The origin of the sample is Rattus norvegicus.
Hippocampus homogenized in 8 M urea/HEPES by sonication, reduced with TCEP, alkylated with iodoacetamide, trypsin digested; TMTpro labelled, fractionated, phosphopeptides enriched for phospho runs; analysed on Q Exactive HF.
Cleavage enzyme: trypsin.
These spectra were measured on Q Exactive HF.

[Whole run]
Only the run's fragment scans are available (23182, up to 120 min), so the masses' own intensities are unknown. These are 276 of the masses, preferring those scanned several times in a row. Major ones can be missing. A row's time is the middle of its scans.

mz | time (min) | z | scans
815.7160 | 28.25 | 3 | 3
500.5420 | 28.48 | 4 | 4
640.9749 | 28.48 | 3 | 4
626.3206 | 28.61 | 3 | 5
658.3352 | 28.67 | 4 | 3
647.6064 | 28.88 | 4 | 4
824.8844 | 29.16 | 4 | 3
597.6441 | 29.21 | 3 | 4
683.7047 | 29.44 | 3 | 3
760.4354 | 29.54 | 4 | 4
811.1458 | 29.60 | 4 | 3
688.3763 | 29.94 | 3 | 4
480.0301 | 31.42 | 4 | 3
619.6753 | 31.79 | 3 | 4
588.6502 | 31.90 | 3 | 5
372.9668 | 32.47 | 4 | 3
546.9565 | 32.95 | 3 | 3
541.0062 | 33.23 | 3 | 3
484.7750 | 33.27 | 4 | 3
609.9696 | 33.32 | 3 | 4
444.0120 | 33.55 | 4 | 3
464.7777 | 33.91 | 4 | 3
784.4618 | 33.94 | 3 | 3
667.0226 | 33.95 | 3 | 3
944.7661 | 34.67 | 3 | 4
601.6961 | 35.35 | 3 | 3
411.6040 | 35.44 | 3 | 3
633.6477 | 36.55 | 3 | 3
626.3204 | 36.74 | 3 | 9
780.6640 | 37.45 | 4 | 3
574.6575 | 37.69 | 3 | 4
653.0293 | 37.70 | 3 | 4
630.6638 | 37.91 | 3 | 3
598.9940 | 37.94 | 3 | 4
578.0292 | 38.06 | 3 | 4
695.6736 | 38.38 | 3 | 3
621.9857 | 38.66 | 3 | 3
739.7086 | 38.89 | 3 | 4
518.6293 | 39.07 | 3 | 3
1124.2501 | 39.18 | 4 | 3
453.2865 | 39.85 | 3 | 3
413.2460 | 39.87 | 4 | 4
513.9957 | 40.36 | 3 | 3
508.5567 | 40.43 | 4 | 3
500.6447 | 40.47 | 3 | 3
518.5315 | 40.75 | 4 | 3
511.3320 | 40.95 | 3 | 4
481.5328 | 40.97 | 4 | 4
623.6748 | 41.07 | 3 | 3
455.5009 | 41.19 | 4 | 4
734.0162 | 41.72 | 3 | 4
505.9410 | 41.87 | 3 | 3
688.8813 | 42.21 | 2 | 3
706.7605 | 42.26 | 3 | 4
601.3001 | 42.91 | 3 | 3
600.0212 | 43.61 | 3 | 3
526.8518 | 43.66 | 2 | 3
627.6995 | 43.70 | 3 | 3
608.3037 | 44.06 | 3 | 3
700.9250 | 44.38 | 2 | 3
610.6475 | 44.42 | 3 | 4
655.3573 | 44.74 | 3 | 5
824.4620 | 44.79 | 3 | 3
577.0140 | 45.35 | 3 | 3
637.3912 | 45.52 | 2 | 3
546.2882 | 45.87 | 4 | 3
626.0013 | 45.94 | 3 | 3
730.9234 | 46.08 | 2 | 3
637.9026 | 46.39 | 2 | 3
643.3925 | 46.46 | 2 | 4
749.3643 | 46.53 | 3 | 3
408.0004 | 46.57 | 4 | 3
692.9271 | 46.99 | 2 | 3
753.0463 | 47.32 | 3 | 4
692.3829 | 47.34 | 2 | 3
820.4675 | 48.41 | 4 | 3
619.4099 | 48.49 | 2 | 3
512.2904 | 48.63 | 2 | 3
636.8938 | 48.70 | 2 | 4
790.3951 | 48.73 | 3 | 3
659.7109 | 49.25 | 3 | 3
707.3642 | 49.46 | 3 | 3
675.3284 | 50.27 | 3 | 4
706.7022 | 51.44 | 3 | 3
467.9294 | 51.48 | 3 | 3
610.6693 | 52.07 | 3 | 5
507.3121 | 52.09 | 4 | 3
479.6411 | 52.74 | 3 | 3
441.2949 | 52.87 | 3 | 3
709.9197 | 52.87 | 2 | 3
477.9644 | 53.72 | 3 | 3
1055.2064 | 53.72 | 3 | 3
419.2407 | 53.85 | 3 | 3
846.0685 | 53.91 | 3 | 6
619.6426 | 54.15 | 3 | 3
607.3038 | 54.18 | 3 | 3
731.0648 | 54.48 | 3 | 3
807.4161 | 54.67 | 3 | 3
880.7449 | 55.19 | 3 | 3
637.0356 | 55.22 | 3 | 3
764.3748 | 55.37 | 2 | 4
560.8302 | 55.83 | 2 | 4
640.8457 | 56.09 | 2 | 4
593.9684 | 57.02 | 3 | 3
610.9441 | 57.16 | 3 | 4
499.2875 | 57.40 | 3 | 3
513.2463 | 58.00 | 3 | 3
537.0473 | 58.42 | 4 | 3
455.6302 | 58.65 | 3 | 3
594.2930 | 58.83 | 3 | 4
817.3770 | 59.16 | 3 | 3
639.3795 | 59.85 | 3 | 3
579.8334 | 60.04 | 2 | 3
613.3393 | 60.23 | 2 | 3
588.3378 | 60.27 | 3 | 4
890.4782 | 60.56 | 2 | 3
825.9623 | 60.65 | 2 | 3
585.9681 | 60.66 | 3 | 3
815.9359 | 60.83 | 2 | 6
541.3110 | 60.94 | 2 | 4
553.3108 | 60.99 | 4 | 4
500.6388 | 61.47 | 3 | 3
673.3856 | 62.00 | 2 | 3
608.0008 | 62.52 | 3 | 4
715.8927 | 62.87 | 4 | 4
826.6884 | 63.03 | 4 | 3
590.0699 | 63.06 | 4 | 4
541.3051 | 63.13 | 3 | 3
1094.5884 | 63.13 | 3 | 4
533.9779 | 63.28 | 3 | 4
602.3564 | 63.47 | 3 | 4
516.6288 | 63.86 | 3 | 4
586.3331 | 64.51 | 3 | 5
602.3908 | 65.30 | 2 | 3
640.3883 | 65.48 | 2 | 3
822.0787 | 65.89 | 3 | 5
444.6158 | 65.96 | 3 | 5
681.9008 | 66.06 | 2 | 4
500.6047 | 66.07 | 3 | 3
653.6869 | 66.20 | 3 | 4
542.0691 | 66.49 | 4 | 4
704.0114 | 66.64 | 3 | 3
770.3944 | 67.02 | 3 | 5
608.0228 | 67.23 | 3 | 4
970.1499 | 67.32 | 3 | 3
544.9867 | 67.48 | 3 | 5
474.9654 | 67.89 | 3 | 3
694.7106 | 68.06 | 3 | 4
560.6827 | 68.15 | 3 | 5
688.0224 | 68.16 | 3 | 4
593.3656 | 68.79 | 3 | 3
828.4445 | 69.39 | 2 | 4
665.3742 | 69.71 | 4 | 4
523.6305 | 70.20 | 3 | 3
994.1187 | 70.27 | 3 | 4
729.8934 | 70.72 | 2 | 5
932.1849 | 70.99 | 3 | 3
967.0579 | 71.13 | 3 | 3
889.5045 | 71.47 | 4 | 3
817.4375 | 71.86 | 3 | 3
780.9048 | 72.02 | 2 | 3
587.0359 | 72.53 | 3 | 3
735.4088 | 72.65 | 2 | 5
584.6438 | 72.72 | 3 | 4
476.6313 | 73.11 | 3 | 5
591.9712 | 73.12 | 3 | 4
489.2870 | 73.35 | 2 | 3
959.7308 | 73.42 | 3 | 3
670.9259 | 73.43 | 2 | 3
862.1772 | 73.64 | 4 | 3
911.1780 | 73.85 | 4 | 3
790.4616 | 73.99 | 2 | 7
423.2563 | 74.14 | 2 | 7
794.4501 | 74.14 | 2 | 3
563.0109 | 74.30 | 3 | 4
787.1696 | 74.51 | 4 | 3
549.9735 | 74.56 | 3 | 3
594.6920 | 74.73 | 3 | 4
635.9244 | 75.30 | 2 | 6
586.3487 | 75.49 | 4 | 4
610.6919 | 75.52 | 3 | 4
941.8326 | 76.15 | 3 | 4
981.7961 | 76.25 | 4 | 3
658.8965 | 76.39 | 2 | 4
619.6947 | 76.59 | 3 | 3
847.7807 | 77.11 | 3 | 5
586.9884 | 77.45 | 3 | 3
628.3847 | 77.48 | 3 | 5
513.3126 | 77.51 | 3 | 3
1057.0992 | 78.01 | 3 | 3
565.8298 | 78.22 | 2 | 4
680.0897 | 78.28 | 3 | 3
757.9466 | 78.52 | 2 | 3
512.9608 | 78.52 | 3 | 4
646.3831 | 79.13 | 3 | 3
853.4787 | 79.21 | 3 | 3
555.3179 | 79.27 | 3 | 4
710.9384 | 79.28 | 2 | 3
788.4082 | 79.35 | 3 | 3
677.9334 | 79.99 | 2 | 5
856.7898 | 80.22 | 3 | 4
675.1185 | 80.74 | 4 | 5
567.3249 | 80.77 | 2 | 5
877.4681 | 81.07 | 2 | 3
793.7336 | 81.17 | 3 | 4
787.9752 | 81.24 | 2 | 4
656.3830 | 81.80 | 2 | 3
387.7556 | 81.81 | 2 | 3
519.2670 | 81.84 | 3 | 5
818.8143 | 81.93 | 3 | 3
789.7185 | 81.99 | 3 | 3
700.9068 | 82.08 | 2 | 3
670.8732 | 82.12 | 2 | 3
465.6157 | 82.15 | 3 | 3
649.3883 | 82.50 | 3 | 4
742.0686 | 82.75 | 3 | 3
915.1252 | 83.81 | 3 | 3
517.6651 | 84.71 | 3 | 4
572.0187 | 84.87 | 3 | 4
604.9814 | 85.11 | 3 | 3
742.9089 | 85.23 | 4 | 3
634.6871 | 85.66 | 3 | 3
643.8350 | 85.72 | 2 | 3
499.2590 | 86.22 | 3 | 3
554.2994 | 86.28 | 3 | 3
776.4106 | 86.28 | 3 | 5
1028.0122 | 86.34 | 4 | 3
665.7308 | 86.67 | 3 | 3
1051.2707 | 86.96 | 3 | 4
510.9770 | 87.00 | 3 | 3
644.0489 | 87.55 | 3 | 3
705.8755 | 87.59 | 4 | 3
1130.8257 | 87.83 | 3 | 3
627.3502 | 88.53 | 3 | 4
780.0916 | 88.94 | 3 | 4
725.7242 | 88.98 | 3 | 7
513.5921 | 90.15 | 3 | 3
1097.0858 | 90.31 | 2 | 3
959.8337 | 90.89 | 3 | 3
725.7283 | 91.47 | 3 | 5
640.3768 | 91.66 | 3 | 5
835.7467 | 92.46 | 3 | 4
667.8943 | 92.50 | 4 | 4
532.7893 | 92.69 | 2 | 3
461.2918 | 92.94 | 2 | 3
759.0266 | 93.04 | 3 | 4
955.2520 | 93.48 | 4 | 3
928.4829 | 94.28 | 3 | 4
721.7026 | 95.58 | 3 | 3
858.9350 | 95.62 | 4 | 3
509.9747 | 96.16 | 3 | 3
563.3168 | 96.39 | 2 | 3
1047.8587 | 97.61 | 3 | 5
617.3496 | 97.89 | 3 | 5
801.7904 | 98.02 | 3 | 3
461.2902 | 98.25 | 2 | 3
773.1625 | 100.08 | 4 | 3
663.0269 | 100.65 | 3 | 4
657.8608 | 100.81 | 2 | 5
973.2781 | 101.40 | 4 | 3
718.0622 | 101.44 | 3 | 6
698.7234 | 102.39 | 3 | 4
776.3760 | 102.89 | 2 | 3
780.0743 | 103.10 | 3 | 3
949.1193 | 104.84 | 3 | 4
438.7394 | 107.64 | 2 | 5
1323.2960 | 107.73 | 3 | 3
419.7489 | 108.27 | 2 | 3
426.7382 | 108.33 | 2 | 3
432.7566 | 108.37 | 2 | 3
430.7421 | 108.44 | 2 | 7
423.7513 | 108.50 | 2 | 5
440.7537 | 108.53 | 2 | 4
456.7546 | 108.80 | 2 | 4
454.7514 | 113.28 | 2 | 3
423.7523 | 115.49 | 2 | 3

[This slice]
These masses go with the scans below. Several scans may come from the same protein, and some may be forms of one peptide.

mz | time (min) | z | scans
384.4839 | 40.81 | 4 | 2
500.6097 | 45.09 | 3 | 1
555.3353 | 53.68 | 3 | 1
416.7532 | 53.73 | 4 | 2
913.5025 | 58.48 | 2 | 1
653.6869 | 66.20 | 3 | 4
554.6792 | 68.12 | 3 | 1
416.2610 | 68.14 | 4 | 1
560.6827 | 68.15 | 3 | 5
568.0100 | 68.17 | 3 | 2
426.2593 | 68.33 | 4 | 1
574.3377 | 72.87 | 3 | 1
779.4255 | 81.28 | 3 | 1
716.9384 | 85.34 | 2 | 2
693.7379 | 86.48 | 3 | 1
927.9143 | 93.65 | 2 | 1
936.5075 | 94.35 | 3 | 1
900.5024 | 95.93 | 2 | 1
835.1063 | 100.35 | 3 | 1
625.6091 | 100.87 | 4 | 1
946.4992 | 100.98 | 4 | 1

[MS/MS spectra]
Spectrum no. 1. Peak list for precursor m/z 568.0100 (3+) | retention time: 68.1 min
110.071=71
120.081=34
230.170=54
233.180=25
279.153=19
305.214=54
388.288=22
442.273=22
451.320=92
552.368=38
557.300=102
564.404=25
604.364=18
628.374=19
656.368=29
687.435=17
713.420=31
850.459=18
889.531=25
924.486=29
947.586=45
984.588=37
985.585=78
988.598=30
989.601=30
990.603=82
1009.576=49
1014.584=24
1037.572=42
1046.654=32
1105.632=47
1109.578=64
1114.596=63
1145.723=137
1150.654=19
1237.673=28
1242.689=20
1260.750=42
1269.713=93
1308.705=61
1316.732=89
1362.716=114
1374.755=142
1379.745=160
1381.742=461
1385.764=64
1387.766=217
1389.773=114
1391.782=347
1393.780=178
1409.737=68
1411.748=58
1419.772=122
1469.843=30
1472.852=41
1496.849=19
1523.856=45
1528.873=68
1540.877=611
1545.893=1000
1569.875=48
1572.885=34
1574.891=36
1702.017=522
Best hit: no reliable match

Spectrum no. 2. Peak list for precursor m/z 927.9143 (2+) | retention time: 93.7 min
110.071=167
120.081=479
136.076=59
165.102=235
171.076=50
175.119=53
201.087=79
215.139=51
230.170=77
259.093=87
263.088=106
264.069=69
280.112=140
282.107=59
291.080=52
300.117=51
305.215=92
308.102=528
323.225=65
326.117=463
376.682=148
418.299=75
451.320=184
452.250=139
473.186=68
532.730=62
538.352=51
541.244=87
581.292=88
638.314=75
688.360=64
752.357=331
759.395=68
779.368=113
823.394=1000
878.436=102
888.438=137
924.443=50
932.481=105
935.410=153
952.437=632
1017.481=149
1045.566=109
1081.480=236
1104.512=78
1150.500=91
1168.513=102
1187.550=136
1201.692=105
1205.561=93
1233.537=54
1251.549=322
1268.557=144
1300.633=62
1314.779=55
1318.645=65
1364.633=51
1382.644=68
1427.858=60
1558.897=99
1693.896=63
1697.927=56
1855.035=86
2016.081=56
Best hit: [+304.2071]-M[+15.9949]EGNAEESTLFC[+57.0215]F, probability 99%
Peak identities: b5 = 823.394, b6 = 952.437, F immonium = 120.081, y2 = 326.117, b4 = 752.357, b9-H2O = 1251.549, b7 = 1081.480, b6-NH3 = 935.410, b7-CH4SO = 1017.481, b1 = 452.250, b6-CH4SO = 888.438, b8 = 1168.513, b9-CH4SO = 1205.561, whole tag = 305.215, b8-H2O = 1150.500, b2 = 581.292, internal-EE = 259.093, internal-AE = 201.087, b8-CH4SO = 1104.512, b3 = 638.314, b5-CH4SO = 759.395, y3 = 473.186, b10 = 1382.644, b10-CH4SO = 1318.645, b4-CH4SO = 688.360, b10-H2O = 1364.633, internal-TL = 215.139, a6 = 924.443

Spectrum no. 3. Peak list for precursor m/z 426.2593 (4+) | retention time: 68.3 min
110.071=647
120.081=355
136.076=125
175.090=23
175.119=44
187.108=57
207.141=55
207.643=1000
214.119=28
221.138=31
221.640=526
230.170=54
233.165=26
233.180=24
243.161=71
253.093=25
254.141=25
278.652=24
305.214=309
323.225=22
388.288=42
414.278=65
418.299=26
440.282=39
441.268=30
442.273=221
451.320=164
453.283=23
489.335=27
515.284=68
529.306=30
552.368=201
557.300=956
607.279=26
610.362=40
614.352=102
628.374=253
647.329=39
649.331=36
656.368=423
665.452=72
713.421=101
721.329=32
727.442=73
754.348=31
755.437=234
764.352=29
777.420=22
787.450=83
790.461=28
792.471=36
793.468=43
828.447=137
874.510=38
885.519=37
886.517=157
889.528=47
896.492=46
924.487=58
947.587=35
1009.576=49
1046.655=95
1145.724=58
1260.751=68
Best hit: not identified

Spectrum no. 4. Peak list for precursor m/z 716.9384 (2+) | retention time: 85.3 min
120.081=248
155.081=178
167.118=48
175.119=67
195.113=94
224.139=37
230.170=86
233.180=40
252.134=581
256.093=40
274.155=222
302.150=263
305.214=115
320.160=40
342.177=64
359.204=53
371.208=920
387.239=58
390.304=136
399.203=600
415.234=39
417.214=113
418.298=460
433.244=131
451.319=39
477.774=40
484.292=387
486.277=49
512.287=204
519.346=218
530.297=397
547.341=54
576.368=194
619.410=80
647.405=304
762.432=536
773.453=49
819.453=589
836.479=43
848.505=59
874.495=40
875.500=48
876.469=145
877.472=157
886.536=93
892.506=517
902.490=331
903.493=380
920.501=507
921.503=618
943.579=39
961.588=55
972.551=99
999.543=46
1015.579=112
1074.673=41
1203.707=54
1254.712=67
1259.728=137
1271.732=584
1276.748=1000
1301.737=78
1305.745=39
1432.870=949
Best hit: [+304.2071]-IEITSLLPSR, probability 90%
Peak identities: p = 1432.870, b1 = 418.298, a2 = 519.346, a1 = 390.304, whole tag = 305.214, y9 = 1015.579, y8 = 886.536, y1 = 175.119, y3-NH3 = 342.177, b5 = 848.505, b6 = 961.588, b2 = 547.341, y3 = 359.204, y7 = 773.453, b7 = 1074.673, b6-H2O = 943.579

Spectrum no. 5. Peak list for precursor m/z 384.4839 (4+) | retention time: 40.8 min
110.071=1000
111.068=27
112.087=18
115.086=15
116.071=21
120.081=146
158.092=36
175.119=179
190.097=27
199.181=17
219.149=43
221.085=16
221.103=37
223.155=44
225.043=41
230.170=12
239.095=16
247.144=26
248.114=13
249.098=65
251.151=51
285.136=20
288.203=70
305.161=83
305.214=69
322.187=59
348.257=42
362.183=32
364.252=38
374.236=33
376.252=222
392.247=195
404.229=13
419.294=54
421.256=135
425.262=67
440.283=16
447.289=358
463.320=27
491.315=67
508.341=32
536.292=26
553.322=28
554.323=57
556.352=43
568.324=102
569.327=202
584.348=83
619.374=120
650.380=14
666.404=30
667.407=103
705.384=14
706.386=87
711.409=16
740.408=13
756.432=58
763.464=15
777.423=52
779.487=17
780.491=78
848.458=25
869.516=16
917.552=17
Best hit: [+304.2071]-SVQHLIQHLR, probability 99%
Peak identities: H immonium = 110.071, b1 = 392.247, y1 = 175.119, b3 = 619.374, y2 = 288.203, whole tag = 305.214, b2 = 491.315, y3 = 425.262, b4 = 756.432, internal-HL = 251.151, internal-HL-CO = 223.155, a1 = 364.252, y1-NH3 = 158.092, y5 = 666.404, y4 = 553.322, a2 = 463.320, y4-NH3 = 536.292, R-NH3 immonium = 112.087, y6 = 779.487, b5 = 869.516
Probably co-isolated: [+304.2071]-AAHFVFR, charge 3, m/z 384.56; its peaks: y2 = 322.187, y3 = 421.256, b2 = 447.289, y4 = 568.324, b3 = 584.348, y5 = 705.384

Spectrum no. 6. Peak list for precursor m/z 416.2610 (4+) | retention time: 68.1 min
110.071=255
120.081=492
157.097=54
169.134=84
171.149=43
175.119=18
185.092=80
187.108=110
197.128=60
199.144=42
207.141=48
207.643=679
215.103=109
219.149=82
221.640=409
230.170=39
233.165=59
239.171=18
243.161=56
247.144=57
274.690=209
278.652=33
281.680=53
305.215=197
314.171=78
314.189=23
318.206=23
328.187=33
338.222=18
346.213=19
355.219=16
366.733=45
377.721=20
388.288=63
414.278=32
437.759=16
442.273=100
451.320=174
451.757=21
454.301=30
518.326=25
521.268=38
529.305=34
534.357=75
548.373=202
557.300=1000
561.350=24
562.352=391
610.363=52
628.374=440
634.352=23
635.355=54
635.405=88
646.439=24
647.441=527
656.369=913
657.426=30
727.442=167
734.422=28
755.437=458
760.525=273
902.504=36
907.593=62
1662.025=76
Best hit: [+304.2071]-HDVVFLIT[-18.0106]K[+304.2071], probability 90%
Peak identities: b2 = 557.300, b3 = 656.369, y3 = 647.441, F immonium = 120.081, b4 = 755.437, a3 = 628.374, b1²⁺ = 221.640, y4 = 760.525, H immonium = 110.071, whole tag = 305.215, y1 = 451.320, a4 = 727.442, internal-DV-CO = 187.108, internal-DV = 215.103, b1 = 442.273, internal-IT[-18.0106]-CO = 169.134, internal-VF-CO = 219.149, internal-DVV = 314.171, p = 1662.025, y2 = 534.357, y5 = 907.593, internal-IT[-18.0106] = 197.128, internal-VF = 247.144, internal-VV-CO = 171.149, internal-VV = 199.144, b5 = 902.504, a2 = 529.305, a1 = 414.278, y5²⁺ = 454.301, b5²⁺ = 451.757, internal-VVF = 346.213

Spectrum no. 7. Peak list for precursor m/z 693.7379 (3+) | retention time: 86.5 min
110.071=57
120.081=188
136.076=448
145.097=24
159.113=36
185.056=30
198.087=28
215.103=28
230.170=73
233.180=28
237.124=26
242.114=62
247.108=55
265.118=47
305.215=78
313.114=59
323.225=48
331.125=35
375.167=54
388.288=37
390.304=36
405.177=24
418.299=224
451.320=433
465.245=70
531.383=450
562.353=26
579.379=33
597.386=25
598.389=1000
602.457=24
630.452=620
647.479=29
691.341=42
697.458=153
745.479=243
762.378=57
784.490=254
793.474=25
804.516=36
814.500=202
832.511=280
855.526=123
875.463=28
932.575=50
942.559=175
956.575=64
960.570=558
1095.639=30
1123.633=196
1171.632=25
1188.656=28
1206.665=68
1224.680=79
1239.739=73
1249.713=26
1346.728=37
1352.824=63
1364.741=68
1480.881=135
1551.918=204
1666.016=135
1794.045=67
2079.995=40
Best hit: [+304.2071]-ILVN[+0.9840]SQYTASVFK[+304.2071], probability 99%
Peak identities: y2 = 598.389, b3 = 630.452, b6 = 960.570, b2 = 531.383, Y immonium = 136.076, y1 = 451.320, b5 = 832.511, y4 = 784.490, b4 = 745.479, b1 = 418.299, b5-H2O = 814.500, b7 = 1123.633, F immonium = 120.081, b6-H2O = 942.559, y3 = 697.458, y5 = 855.526, b8 = 1224.680, whole tag = 305.215, b8-H2O = 1206.665, b10-H2O = 1364.741, y6 = 956.575, internal-N[+0.9840]SQ-H2O = 313.114, internal-YT-H2O = 247.108, a6 = 932.575, internal-YT = 265.118, a5 = 804.516, a1 = 390.304, internal-N[+0.9840]SQ = 331.125, a7 = 1095.639, internal-VN[+0.9840] = 215.103, internal-YT-CO = 237.124, a3 = 602.457

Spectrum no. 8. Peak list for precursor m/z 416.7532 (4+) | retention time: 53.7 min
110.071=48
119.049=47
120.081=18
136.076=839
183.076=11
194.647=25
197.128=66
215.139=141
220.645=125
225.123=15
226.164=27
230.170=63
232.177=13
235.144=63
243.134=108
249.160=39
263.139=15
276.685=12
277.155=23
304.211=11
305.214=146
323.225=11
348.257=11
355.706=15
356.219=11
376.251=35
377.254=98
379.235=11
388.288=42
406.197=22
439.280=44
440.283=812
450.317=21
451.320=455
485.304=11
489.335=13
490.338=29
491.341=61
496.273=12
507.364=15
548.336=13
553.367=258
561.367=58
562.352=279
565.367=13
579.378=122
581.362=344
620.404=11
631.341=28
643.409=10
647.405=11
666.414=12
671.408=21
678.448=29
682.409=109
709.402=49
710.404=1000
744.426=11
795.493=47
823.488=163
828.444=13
Best hit: [+304.2071]-YIEIYVQK[+304.2071], probability 99%
Peak identities: b3 = 710.404, Y immonium = 136.076, a1 = 440.283, y1 = 451.320, b2 = 581.362, y2-NH3 = 562.352, a2 = 553.367, b4 = 823.488, whole tag = 305.214, internal-IE-CO = 215.139, y2 = 579.378, a3 = 682.409, internal-IE = 243.134, internal-YV-CO = 235.144, y2-H2O = 561.367, a4 = 795.493, internal-IY-CO = 249.160, y3 = 678.448, y1²⁺ = 226.164, internal-IY = 277.155, internal-EIY = 406.197, internal-YV = 263.139, internal-IE-H2O = 225.123, internal-IEI = 356.219

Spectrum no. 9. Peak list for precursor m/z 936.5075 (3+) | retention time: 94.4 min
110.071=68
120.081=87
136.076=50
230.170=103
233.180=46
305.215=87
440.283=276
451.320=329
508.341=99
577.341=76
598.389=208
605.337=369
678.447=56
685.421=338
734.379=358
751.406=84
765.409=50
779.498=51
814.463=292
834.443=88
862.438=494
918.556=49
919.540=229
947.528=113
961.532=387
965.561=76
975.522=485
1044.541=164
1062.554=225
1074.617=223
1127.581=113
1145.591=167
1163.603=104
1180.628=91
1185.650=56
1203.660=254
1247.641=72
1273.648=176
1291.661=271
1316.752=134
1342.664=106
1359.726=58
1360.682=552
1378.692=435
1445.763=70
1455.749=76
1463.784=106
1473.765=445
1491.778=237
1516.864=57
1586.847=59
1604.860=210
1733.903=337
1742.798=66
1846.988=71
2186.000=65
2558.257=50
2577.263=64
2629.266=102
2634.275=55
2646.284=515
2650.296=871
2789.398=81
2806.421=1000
Best hit: [+304.2071]-YHEQLSTQSLIELFESFK[+304.2071], probability 99%
Peak identities: b9-H2O = 1360.682, b4 = 862.438, b5 = 975.522, b10-H2O = 1473.765, b9 = 1378.692, y5 = 961.532, b2 = 605.337, b3 = 734.379, y3 = 685.421, b12 = 1733.903, y1 = 451.320, y4 = 814.463, a1 = 440.283, b8 = 1291.661, y7 = 1203.660, b10 = 1491.778, b6 = 1062.554, y6 = 1074.617, b11 = 1604.860, y2 = 598.389, b8-H2O = 1273.648, b7-H2O = 1145.591, b6-H2O = 1044.541, y8 = 1316.752, a5 = 947.528, a10 = 1463.784, b7 = 1163.603, a4 = 834.443, F immonium = 120.081, whole tag = 305.215, a2 = 577.341, b13 = 1846.988, H immonium = 110.071, b11-H2O = 1586.847, y10 = 1516.864, y7-H2O = 1185.650, Y immonium = 136.076

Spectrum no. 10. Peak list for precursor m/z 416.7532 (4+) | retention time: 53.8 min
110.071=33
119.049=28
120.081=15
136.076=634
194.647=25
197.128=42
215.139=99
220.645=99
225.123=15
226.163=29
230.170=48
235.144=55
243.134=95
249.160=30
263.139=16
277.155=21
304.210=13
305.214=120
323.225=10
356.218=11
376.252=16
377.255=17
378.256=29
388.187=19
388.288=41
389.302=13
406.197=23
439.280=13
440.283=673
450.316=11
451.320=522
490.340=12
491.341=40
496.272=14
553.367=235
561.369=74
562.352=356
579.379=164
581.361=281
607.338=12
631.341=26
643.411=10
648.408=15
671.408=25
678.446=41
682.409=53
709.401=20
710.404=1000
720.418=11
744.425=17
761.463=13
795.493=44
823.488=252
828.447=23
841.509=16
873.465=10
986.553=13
The same precursor as scan 8 and at about the same time. Shared peaks include that scan's b2, b3, b4, y1, y1²⁺, y2 and y3.
Best hit: [+304.2071]-YIEIYVQK[+304.2071], probability 99%
Peak identities: b3 = 710.404, a1 = 440.283, Y immonium = 136.076, y1 = 451.320, y2-NH3 = 562.352, b2 = 581.361, b4 = 823.488, a2 = 553.367, y2 = 579.379, whole tag = 305.214, internal-IE-CO = 215.139, internal-IE = 243.134, y2-H2O = 561.369, internal-YV-CO = 235.144, a3 = 682.409, a4 = 795.493, y3 = 678.446, internal-IY-CO = 249.160, y1²⁺ = 226.163, internal-EIY = 406.197, internal-IY = 277.155, internal-EIY-H2O = 388.187, internal-YV = 263.139, y4 = 841.509, internal-IE-H2O = 225.123, b5 = 986.553, internal-IEI = 356.218

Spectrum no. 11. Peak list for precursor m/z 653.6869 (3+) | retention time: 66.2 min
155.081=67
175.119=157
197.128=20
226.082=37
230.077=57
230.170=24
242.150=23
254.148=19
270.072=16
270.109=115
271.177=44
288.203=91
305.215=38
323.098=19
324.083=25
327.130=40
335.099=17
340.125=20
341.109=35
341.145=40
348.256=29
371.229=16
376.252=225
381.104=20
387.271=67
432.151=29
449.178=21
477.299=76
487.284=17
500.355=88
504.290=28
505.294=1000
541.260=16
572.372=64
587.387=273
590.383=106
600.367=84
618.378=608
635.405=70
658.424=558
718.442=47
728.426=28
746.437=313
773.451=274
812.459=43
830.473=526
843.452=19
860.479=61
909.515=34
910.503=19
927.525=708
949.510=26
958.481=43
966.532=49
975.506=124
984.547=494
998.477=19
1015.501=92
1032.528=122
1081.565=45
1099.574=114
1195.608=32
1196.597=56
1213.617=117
Best hit: [+304.2071]-AELQNDGPGDASLVLR, probability 99%
Peak identities: b2 = 505.294, y9 = 927.525, b3 = 618.378, y6 = 658.424, y8 = 830.473, y10 = 984.547, b4 = 746.437, y7 = 773.451, y5 = 587.387, b1 = 376.252, y1 = 175.119, b6 = 975.506, b7 = 1032.528, y12 = 1213.617, internal-DGP = 270.109, y11 = 1099.574, a3 = 590.383, b7-NH3 = 1015.501, y2 = 288.203, y4 = 500.355, b3-H2O = 600.367, a2 = 477.299, internal-GP = 155.081, y3 = 387.271, b5 = 860.479, internal-ND = 230.077, y12-NH3 = 1196.597, y10-H2O = 966.532, a4 = 718.442, y11-H2O = 1081.565, y2-NH3 = 271.177, y8-H2O = 812.459, b6-NH3 = 958.481, internal-PGDA = 341.145, internal-DGPG = 327.130, whole tag = 305.215, y9-H2O = 909.515, y12-H2O = 1195.608, a1 = 348.256, b4-H2O = 728.426, internal-LQ = 242.150, b5-NH3 = 843.452, y9-NH3 = 910.503, b2-H2O = 487.284, internal-PGDASL = 541.260, internal-ASLV = 371.229

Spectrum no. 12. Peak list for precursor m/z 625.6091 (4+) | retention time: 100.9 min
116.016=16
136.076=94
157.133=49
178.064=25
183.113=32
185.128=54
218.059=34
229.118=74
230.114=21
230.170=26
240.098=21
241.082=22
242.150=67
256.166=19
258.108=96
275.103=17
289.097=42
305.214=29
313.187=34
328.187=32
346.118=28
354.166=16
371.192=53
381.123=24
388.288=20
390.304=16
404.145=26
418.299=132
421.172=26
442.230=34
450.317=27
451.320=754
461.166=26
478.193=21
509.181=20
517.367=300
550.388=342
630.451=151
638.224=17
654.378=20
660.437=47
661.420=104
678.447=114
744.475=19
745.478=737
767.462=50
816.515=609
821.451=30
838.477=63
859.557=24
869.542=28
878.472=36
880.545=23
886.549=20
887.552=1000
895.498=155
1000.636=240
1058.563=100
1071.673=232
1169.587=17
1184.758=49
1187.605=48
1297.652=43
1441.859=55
Best hit: [+304.2071]-LVLDAALALQEYGC[+57.0215]QVK[+304.2071], probability 99%
Peak identities: b6 = 887.552, y1 = 451.320, b4 = 745.478, b5 = 816.515, y2 = 550.388, b2 = 517.367, b7 = 1000.636, b8 = 1071.673, y5 = 895.498, b3 = 630.451, b1 = 418.299, y3 = 678.447, y3-NH3 = 661.420, y6 = 1058.563, internal-QE = 258.108, Y immonium = 136.076, internal-LD = 229.118, internal-LQ = 242.150, y4 = 838.477, b11 = 1441.859, internal-AL = 185.128, internal-LQE = 371.192, b9 = 1184.758, internal-AL-CO = 157.133, y7 = 1187.605, y3-H2O = 660.437, y8-H2O = 1297.652, internal-C[+57.0215]Q = 289.097, y5-NH3 = 878.472, internal-GC[+57.0215] = 218.059, internal-ALQ = 313.187, internal-ALQE = 442.230, internal-VLD = 328.187, y4-NH3 = 821.451, whole tag = 305.214, internal-GC[+57.0215]Q = 346.118, b6-H2O = 869.542, internal-QEY = 421.172, a6 = 859.557, internal-YGC[+57.0215] = 381.123, internal-QEYG = 478.193, internal-QE-CO = 230.114, internal-QE-H2O = 240.098, internal-YGC[+57.0215]Q = 509.181, internal-AAL = 256.166, y7-H2O = 1169.587, a1 = 390.304

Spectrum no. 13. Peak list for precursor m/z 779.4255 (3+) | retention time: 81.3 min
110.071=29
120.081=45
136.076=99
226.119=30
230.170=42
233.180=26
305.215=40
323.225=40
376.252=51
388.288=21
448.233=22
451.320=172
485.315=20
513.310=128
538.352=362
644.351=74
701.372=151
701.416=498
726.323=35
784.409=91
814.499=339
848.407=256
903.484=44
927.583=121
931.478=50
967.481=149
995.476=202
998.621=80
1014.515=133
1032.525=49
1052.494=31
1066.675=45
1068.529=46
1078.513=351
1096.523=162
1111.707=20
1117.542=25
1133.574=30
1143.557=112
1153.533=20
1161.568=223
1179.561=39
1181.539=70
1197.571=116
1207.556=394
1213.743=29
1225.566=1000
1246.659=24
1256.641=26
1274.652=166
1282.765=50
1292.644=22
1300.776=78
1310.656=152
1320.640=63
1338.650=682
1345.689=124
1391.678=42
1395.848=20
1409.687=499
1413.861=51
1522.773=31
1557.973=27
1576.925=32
Best hit: [+304.2071]-AHMGM[+15.9949]FTELAILYSK[+304.2071], probability 99%
Peak identities: b8 = 1225.566, b9 = 1338.650, b10 = 1409.687, y3 = 701.416, b8-H2O = 1207.556, y2 = 538.352, b7-H2O = 1078.513, y4 = 814.499, b5 = 848.407, b8-CH4SO = 1161.568, b6 = 995.476, y1 = 451.320, b9-CH4SO = 1274.652, b7 = 1096.523, a9 = 1310.656, b4 = 701.372, a6 = 967.481, b2 = 513.310, b10-CH4SO = 1345.689, y5 = 927.583, a8 = 1197.571, Y immonium = 136.076, b5-CH4SO = 784.409, y6 = 998.621, b3 = 644.351, b9-H2O = 1320.640, b1 = 376.252, b6-CH4SO = 931.478, b7-CH4SO = 1032.525, a7 = 1068.529, F immonium = 120.081, y13-H2O²⁺ = 903.484, b10-H2O = 1391.678, whole tag = 305.215, b11 = 1522.773, H immonium = 110.071, y7 = 1111.707, a2 = 485.315

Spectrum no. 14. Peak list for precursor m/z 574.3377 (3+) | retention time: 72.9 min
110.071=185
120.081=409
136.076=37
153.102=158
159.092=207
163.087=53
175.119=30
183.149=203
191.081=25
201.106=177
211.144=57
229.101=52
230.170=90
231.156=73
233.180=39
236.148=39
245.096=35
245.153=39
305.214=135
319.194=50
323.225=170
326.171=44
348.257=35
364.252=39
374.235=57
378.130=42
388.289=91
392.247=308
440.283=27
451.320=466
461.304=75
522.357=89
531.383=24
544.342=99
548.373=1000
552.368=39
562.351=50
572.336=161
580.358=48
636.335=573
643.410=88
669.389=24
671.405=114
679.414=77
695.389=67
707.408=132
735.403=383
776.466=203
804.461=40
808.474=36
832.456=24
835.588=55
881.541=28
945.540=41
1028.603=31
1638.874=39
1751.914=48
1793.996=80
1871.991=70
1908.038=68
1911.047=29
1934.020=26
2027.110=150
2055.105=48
Best hit: [+304.2071]-SPM[+15.9949]VPLPMPK[+304.2071], probability 99%
Peak identities: y2 = 548.373, b3 = 636.335, y1 = 451.320, b4 = 735.403, b1 = 392.247, internal-PL-CO = 183.149, y4 = 776.466, internal-PM-CO = 201.106, b3-CH4SO = 572.336, whole tag = 305.214, a4 = 707.408, b4-CH4SO = 671.405, y3 = 679.414, a2 = 461.304, internal-PL = 211.144, internal-PM = 229.101, b6 = 945.540, a5 = 804.461, a1 = 364.252, internal-PM[+15.9949] = 245.096, b6-CH4SO = 881.541, b5 = 832.456

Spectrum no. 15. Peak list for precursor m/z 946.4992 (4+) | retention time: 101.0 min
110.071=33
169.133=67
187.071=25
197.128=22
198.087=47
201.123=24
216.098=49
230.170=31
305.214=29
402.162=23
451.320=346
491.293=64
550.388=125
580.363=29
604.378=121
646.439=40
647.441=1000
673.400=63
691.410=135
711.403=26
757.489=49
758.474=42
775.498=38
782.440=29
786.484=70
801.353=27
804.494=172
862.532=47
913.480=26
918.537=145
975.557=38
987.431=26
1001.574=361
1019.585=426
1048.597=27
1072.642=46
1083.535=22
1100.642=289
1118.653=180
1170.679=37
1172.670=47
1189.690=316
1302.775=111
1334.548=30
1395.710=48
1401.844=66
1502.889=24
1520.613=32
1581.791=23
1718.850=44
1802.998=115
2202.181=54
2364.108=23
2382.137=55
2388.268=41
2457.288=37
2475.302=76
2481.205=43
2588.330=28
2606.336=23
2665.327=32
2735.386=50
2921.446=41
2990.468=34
Best hit: [+304.2071]-WISLNTVALVTDNAVYHWSMEGESQPVK[+304.2071], probability 99%
Peak identities: y3 = 647.441, b6 = 1019.585, b6-H2O = 1001.574, y1 = 451.320, b8 = 1189.690, b7-H2O = 1100.642, b7 = 1118.653, b4 = 804.494, b5 = 918.537, b3 = 691.410, y2 = 550.388, b2 = 604.378, b14 = 1802.998, b9 = 1302.775, b19 = 2475.302, b4-H2O = 786.484, internal-PV-CO = 169.133, b10 = 1401.844, b1 = 491.293, b3-H2O = 673.400, y18 = 2382.137, b17 = 2202.181, b21 = 2735.386, y4-H2O = 757.489, internal-NT = 216.098, y10 = 1395.710, y5 = 862.532, internal-NT-H2O = 198.087, b8-NH3 = 1172.670, y12 = 1718.850, y19 = 2481.205, y4-NH3 = 758.474, b18 = 2388.268, b23 = 2921.446, y4 = 775.498, b19-H2O = 2457.288, b24-H2O = 2990.468, H immonium = 110.071, y21 = 2665.327, whole tag = 305.214, b20-H2O = 2588.330, y7 = 1048.597, internal-EG = 187.071, b11 = 1502.889, internal-IS = 201.123, b20 = 2606.336, y18-H2O = 2364.108, internal-TDNA = 402.162, y11 = 1581.791, y16²⁺ = 1083.535, internal-PV = 197.128

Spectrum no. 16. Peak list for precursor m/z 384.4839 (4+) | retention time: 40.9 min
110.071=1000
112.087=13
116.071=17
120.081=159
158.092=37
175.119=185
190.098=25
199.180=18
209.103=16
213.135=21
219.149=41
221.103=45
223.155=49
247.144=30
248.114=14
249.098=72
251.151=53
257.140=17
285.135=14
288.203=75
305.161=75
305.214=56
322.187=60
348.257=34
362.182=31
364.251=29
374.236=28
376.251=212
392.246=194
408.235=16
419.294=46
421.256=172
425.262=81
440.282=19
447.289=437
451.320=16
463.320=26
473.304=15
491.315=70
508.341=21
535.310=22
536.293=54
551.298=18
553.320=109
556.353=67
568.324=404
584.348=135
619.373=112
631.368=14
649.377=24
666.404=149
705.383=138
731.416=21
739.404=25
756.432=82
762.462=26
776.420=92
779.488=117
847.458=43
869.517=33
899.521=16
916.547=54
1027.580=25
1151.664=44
The same precursor as scan 5 and at about the same time. The peaks in common include that scan's b4, b5, y1, y2, y3, y4, y5 and y6.
Best hit: [+304.2071]-SVQHLIQHLR, probability 99%
Peak identities: H immonium = 110.071, b1 = 392.246, y1 = 175.119, y5 = 666.404, y6 = 779.488, b3 = 619.373, y4 = 553.320, b4 = 756.432, y3 = 425.262, y2 = 288.203, b2 = 491.315, whole tag = 305.214, y4-NH3 = 536.293, y7 = 916.547, internal-HL = 251.151, internal-HL-CO = 223.155, y1-NH3 = 158.092, b5 = 869.517, a1 = 364.251, y6-NH3 = 762.462, a2 = 463.320, b4-NH3 = 739.404, y8-NH3 = 1027.580, y5-NH3 = 649.377, y4-H2O = 535.310, y3²⁺ = 213.135, y7-NH3 = 899.521, y3-NH3 = 408.235, b2-H2O = 473.304, R-NH3 immonium = 112.087
Probably co-isolated: [+304.2071]-AAHFVFR, charge 3, m/z 384.56; its peaks: y2 = 322.187, y3 = 421.256, b2 = 447.289, y4 = 568.324, b3 = 584.348, y5 = 705.383, b4 = 731.416, y6 = 776.420

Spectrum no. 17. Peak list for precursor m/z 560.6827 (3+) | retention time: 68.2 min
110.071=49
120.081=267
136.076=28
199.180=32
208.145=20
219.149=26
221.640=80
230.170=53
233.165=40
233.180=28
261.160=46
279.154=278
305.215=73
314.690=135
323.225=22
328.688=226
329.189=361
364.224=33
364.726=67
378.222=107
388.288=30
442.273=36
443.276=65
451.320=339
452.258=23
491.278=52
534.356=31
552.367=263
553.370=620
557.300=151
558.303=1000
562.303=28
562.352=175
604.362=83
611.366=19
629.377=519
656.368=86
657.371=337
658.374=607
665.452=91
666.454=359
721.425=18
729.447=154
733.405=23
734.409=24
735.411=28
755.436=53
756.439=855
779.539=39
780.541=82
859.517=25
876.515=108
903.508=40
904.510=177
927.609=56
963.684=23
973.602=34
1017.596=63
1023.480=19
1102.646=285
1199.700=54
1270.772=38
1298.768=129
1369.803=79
Relative to scan 6, this peptide measures about 18.01 Da heavier. Shared peaks include scan 6's b1, b1²⁺, b2, b3, b4 and y1. Shifted by that mass: that scan's y2 to 552.367, y3 to 665.452.
Best hit: [+304.2071]-HDVVFLITK[+304.2071], probability 99%
Peak identities: y7-H2O²⁺ = 553.370, y1 = 451.320, b2²⁺ = 279.154, F immonium = 120.081, y2 = 552.367, b3²⁺ = 328.688, b2 = 557.300, b4²⁺ = 378.222, y3 = 665.452, b3 = 656.368, b1²⁺ = 221.640, whole tag = 305.215, b4 = 755.436, H immonium = 110.071, b1 = 442.273, y2-H2O = 534.356

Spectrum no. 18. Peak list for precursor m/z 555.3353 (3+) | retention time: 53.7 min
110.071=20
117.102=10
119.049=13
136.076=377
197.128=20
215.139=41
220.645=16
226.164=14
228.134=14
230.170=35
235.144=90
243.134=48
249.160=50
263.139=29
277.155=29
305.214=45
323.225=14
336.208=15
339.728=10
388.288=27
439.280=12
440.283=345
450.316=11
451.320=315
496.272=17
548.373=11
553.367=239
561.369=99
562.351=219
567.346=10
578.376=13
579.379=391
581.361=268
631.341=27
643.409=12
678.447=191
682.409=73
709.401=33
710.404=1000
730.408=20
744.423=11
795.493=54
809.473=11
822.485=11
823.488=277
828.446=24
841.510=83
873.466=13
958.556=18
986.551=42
Same neutral mass as scan 8, at another charge and at about the same time. The peaks in common include that scan's b2, b3, b4, y1, y1²⁺, y2 and y3.
Best hit: [+304.2071]-YIEIYVQK[+304.2071], probability 99%
Peak identities: b3 = 710.404, y2 = 579.379, Y immonium = 136.076, a1 = 440.283, y1 = 451.320, b4 = 823.488, b2 = 581.361, a2 = 553.367, y2-NH3 = 562.351, y3 = 678.447, y2-H2O = 561.369, internal-YV-CO = 235.144, y4 = 841.510, a3 = 682.409, a4 = 795.493, internal-IY-CO = 249.160, internal-IE = 243.134, whole tag = 305.214, b5 = 986.551, internal-IE-CO = 215.139, internal-YV = 263.139, internal-IY = 277.155, a5 = 958.556, y1²⁺ = 226.164, internal-VQ = 228.134, y3²⁺ = 339.728

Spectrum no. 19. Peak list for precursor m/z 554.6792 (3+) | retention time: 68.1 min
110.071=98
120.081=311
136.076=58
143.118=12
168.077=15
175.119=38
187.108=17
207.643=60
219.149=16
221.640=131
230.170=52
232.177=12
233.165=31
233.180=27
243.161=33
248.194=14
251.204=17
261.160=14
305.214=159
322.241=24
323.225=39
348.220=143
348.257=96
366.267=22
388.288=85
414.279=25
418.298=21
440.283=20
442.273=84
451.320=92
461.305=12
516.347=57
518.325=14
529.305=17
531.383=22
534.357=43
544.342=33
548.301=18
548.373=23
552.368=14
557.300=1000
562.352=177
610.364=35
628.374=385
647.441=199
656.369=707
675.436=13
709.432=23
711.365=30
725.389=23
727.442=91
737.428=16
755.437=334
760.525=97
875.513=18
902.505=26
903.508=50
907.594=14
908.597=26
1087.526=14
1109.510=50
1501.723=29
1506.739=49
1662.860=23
The same neutral mass as scan 6, at another charge and at about the same time. Recurring here: that scan's b3, b4, b5, y1, y2, y3, y4 and y5.
Best hit: [+304.2071]-HDVVFLIT[-18.0106]K[+304.2071], probability 90%
Peak identities: b2 = 557.300, b3 = 656.369, a3 = 628.374, b4 = 755.437, F immonium = 120.081, y3 = 647.441, whole tag = 305.214, b1²⁺ = 221.640, H immonium = 110.071, y4 = 760.525, y1 = 451.320, a4 = 727.442, b1 = 442.273, y2-H2O = 516.347, y2 = 534.357, internal-FL-CO = 233.165, b5 = 902.505, a1 = 414.279, a2 = 529.305, b4-H2O = 737.428, y5 = 907.594, internal-FL = 261.160

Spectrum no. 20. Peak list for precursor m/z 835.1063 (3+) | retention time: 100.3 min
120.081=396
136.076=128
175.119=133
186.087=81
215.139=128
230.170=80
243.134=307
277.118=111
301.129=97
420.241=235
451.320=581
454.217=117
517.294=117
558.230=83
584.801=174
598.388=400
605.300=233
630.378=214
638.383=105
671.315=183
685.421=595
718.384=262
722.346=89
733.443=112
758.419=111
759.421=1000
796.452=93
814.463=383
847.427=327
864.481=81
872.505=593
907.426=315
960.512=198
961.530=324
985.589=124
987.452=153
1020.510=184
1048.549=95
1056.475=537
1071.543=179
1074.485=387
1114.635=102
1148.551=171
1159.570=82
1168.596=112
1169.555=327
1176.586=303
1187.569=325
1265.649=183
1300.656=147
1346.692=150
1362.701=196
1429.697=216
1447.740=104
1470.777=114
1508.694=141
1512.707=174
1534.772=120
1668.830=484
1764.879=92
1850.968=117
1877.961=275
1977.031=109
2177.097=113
Relative to scan 9, the neutral mass is about 304.20 Da lighter. Shared peaks include that scan's y1, y2, y3, y4 and y5. Shifted by that mass: scan 9's b2 to 301.129, b4 to 558.230, b5 to 671.315, b8 to 987.452, b9 to 1074.485.
Best hit: YHEQLSTQSLIELFESFK[+304.2071], probability 99%
Peak identities: y3 = 685.421, y1 = 451.320, b9-H2O = 1056.475, y2 = 598.388, F immonium = 120.081, b9 = 1074.485, y4 = 814.463, b10-H2O = 1169.555, b10 = 1187.569, y5 = 961.530, b12 = 1429.697, b5 = 671.315, b8 = 987.452, b11 = 1300.656, Y immonium = 136.076, b2 = 301.129, y4-H2O = 796.452, b4 = 558.230, a10 = 1159.570, y12-H2O²⁺ = 864.481

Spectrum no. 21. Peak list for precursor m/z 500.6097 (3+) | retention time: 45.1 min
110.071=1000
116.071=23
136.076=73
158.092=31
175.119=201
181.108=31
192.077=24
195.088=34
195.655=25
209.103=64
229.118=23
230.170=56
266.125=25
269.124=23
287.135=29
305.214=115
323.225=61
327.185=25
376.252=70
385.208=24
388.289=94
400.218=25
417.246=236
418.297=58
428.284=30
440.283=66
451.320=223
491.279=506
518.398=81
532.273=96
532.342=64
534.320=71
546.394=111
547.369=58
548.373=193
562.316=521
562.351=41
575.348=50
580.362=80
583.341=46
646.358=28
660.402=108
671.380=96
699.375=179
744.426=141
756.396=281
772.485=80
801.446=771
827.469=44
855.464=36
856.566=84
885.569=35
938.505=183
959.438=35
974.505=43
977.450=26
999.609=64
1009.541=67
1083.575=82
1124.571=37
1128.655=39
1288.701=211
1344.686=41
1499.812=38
Best hit: [+304.2071]-ADAHGVLDLER, probability 99%
Peak identities: H immonium = 110.071, y7 = 801.446, b3 = 562.316, b2 = 491.279, b5 = 756.396, y3 = 417.246, y1 = 175.119, y8 = 938.505, b4 = 699.375, y6 = 744.426, whole tag = 305.214, a4 = 671.380, y4 = 532.273, b8 = 1083.575, a3 = 534.320, b1 = 376.252, y9 = 1009.541, internal-AH = 209.103, a6 = 827.469, p = 1499.812, y10 = 1124.571, b6 = 855.464, internal-HG = 195.088, internal-AH-CO = 181.108, y1-NH3 = 158.092, y2-NH3 = 287.135, y3-NH3 = 400.218, internal-AHG = 266.125, internal-GVLD = 385.208, internal-LD = 229.118

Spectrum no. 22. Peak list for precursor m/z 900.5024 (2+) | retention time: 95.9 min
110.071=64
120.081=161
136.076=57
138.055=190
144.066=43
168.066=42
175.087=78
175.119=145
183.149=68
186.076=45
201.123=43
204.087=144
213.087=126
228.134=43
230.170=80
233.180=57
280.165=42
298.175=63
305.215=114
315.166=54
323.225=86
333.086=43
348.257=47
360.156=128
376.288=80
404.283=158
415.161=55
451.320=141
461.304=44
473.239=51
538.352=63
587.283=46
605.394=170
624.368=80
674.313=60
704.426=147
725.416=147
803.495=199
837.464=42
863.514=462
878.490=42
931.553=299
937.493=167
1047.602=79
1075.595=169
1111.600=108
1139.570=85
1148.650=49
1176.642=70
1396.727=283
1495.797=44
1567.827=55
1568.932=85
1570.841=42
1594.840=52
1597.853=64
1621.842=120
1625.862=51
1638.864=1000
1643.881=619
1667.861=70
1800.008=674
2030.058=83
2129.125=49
Best hit: [+304.2071]-VGYTPDW[+15.9949]IFLLR, probability 90%
Peak identities: p = 1800.008, y6 = 863.514, y11 = 1396.727, y8 = 1075.595, b6 = 937.493, F immonium = 120.081, b1 = 404.283, b4 = 725.416, y1 = 175.119, whole tag = 305.215, b7 = 1139.570, a1 = 376.288, b3 = 624.368, y9 = 1176.642, Y immonium = 136.076, internal-PDW[+15.9949] = 415.161, b2 = 461.304

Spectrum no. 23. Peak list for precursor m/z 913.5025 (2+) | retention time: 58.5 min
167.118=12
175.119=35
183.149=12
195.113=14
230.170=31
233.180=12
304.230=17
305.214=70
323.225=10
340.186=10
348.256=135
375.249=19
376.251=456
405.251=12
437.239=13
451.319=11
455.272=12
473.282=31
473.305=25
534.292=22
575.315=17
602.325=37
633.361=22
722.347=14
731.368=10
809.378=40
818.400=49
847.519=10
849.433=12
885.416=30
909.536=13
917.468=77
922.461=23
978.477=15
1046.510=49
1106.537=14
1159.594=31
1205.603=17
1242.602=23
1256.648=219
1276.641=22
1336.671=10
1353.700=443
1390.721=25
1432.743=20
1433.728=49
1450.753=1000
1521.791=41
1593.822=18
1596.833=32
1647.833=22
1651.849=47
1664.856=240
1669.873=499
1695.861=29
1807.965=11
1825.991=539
Best hit: [+304.2071]-APPPLEVSEEQVAR, probability 99%
Peak identities: y13 = 1450.753, p = 1825.991, b1 = 376.251, y11 = 1256.648, a1 = 348.256, y8 = 917.468, whole tag = 305.214, y7 = 818.400, y9 = 1046.510, y13-NH3 = 1433.728, y5 = 602.325, y1 = 175.119, y4 = 473.282, y10 = 1159.594, b2 = 473.305, internal-PPPLEV = 633.361, internal-PPPLE = 534.292, y13-H2O = 1432.743, internal-PP = 195.113, b6 = 909.536, internal-PPLE = 437.239, internal-PP-CO = 167.118, internal-PPPL = 405.251, y4-H2O = 455.272, internal-PLE = 340.186, y6 = 731.368, y12-NH3 = 1336.671

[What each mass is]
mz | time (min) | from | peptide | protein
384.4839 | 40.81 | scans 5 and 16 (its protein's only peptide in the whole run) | [+304.2071]-SVQHLIQHLR | Xpnpep3 (rests on one peptide)
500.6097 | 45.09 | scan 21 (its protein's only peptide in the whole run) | [+304.2071]-ADAHGVLDLER | Acot3 (rests on one peptide)
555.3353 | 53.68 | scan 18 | [+304.2071]-YIEIYVQK[+304.2071] | Cltc
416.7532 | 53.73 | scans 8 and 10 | [+304.2071]-YIEIYVQK[+304.2071] | Cltc
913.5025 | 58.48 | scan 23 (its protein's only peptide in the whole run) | [+304.2071]-APPPLEVSEEQVAR | Ubac2 (rests on one peptide)
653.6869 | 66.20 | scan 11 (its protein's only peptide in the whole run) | [+304.2071]-AELQNDGPGDASLVLR | Hapln4 (rests on one peptide)
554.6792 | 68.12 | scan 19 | [+304.2071]-HDVVFLIT[-18.0106]K[+304.2071] | Cltc
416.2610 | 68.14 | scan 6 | [+304.2071]-HDVVFLIT[-18.0106]K[+304.2071] | Cltc
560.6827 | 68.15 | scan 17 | [+304.2071]-HDVVFLITK[+304.2071] | Cltc
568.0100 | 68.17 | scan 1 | not assigned | -
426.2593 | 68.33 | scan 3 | not assigned | -
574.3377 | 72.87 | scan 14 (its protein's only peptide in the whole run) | [+304.2071]-SPM[+15.9949]VPLPMPK[+304.2071] | Crat (rests on one peptide)
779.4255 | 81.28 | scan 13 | [+304.2071]-AHMGM[+15.9949]FTELAILYSK[+304.2071] | Cltc
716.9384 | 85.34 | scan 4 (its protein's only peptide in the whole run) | [+304.2071]-IEITSLLPSR | Nup43 (rests on one peptide)
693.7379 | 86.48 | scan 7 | [+304.2071]-ILVN[+0.9840]SQYTASVFK[+304.2071] | Alg2
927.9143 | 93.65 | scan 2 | [+304.2071]-M[+15.9949]EGNAEESTLFC[+57.0215]F | Cltc
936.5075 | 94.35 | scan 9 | [+304.2071]-YHEQLSTQSLIELFESFK[+304.2071] | Cltc
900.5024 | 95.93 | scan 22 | [+304.2071]-VGYTPDW[+15.9949]IFLLR | Cltc
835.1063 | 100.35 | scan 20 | YHEQLSTQSLIELFESFK[+304.2071] | Cltc
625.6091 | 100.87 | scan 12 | [+304.2071]-LVLDAALALQEYGC[+57.0215]QVK[+304.2071] | Alg2
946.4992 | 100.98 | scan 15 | [+304.2071]-WISLNTVALVTDNAVYHWSMEGESQPVK[+304.2071] | Cltc

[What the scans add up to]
- Scans 2, 6, 8, 9, 10, 13, 15, 17, 18, 19, 20 and 22: 7 peptides of Clathrin heavy chain 1 (Cltc, P11442). These scans cover residues 113-140, 206-218, 270-278, 508-519, 689-706, 799-806 and 1312-1326 of its 1675 residues.
- Scans 7 and 12: 2 peptides of Alpha-1,3/1,6-mannosyltransferase ALG2 (Alg2, A6KJG8). These scans cover residues 32-48 and 173-185 of its 415 residues.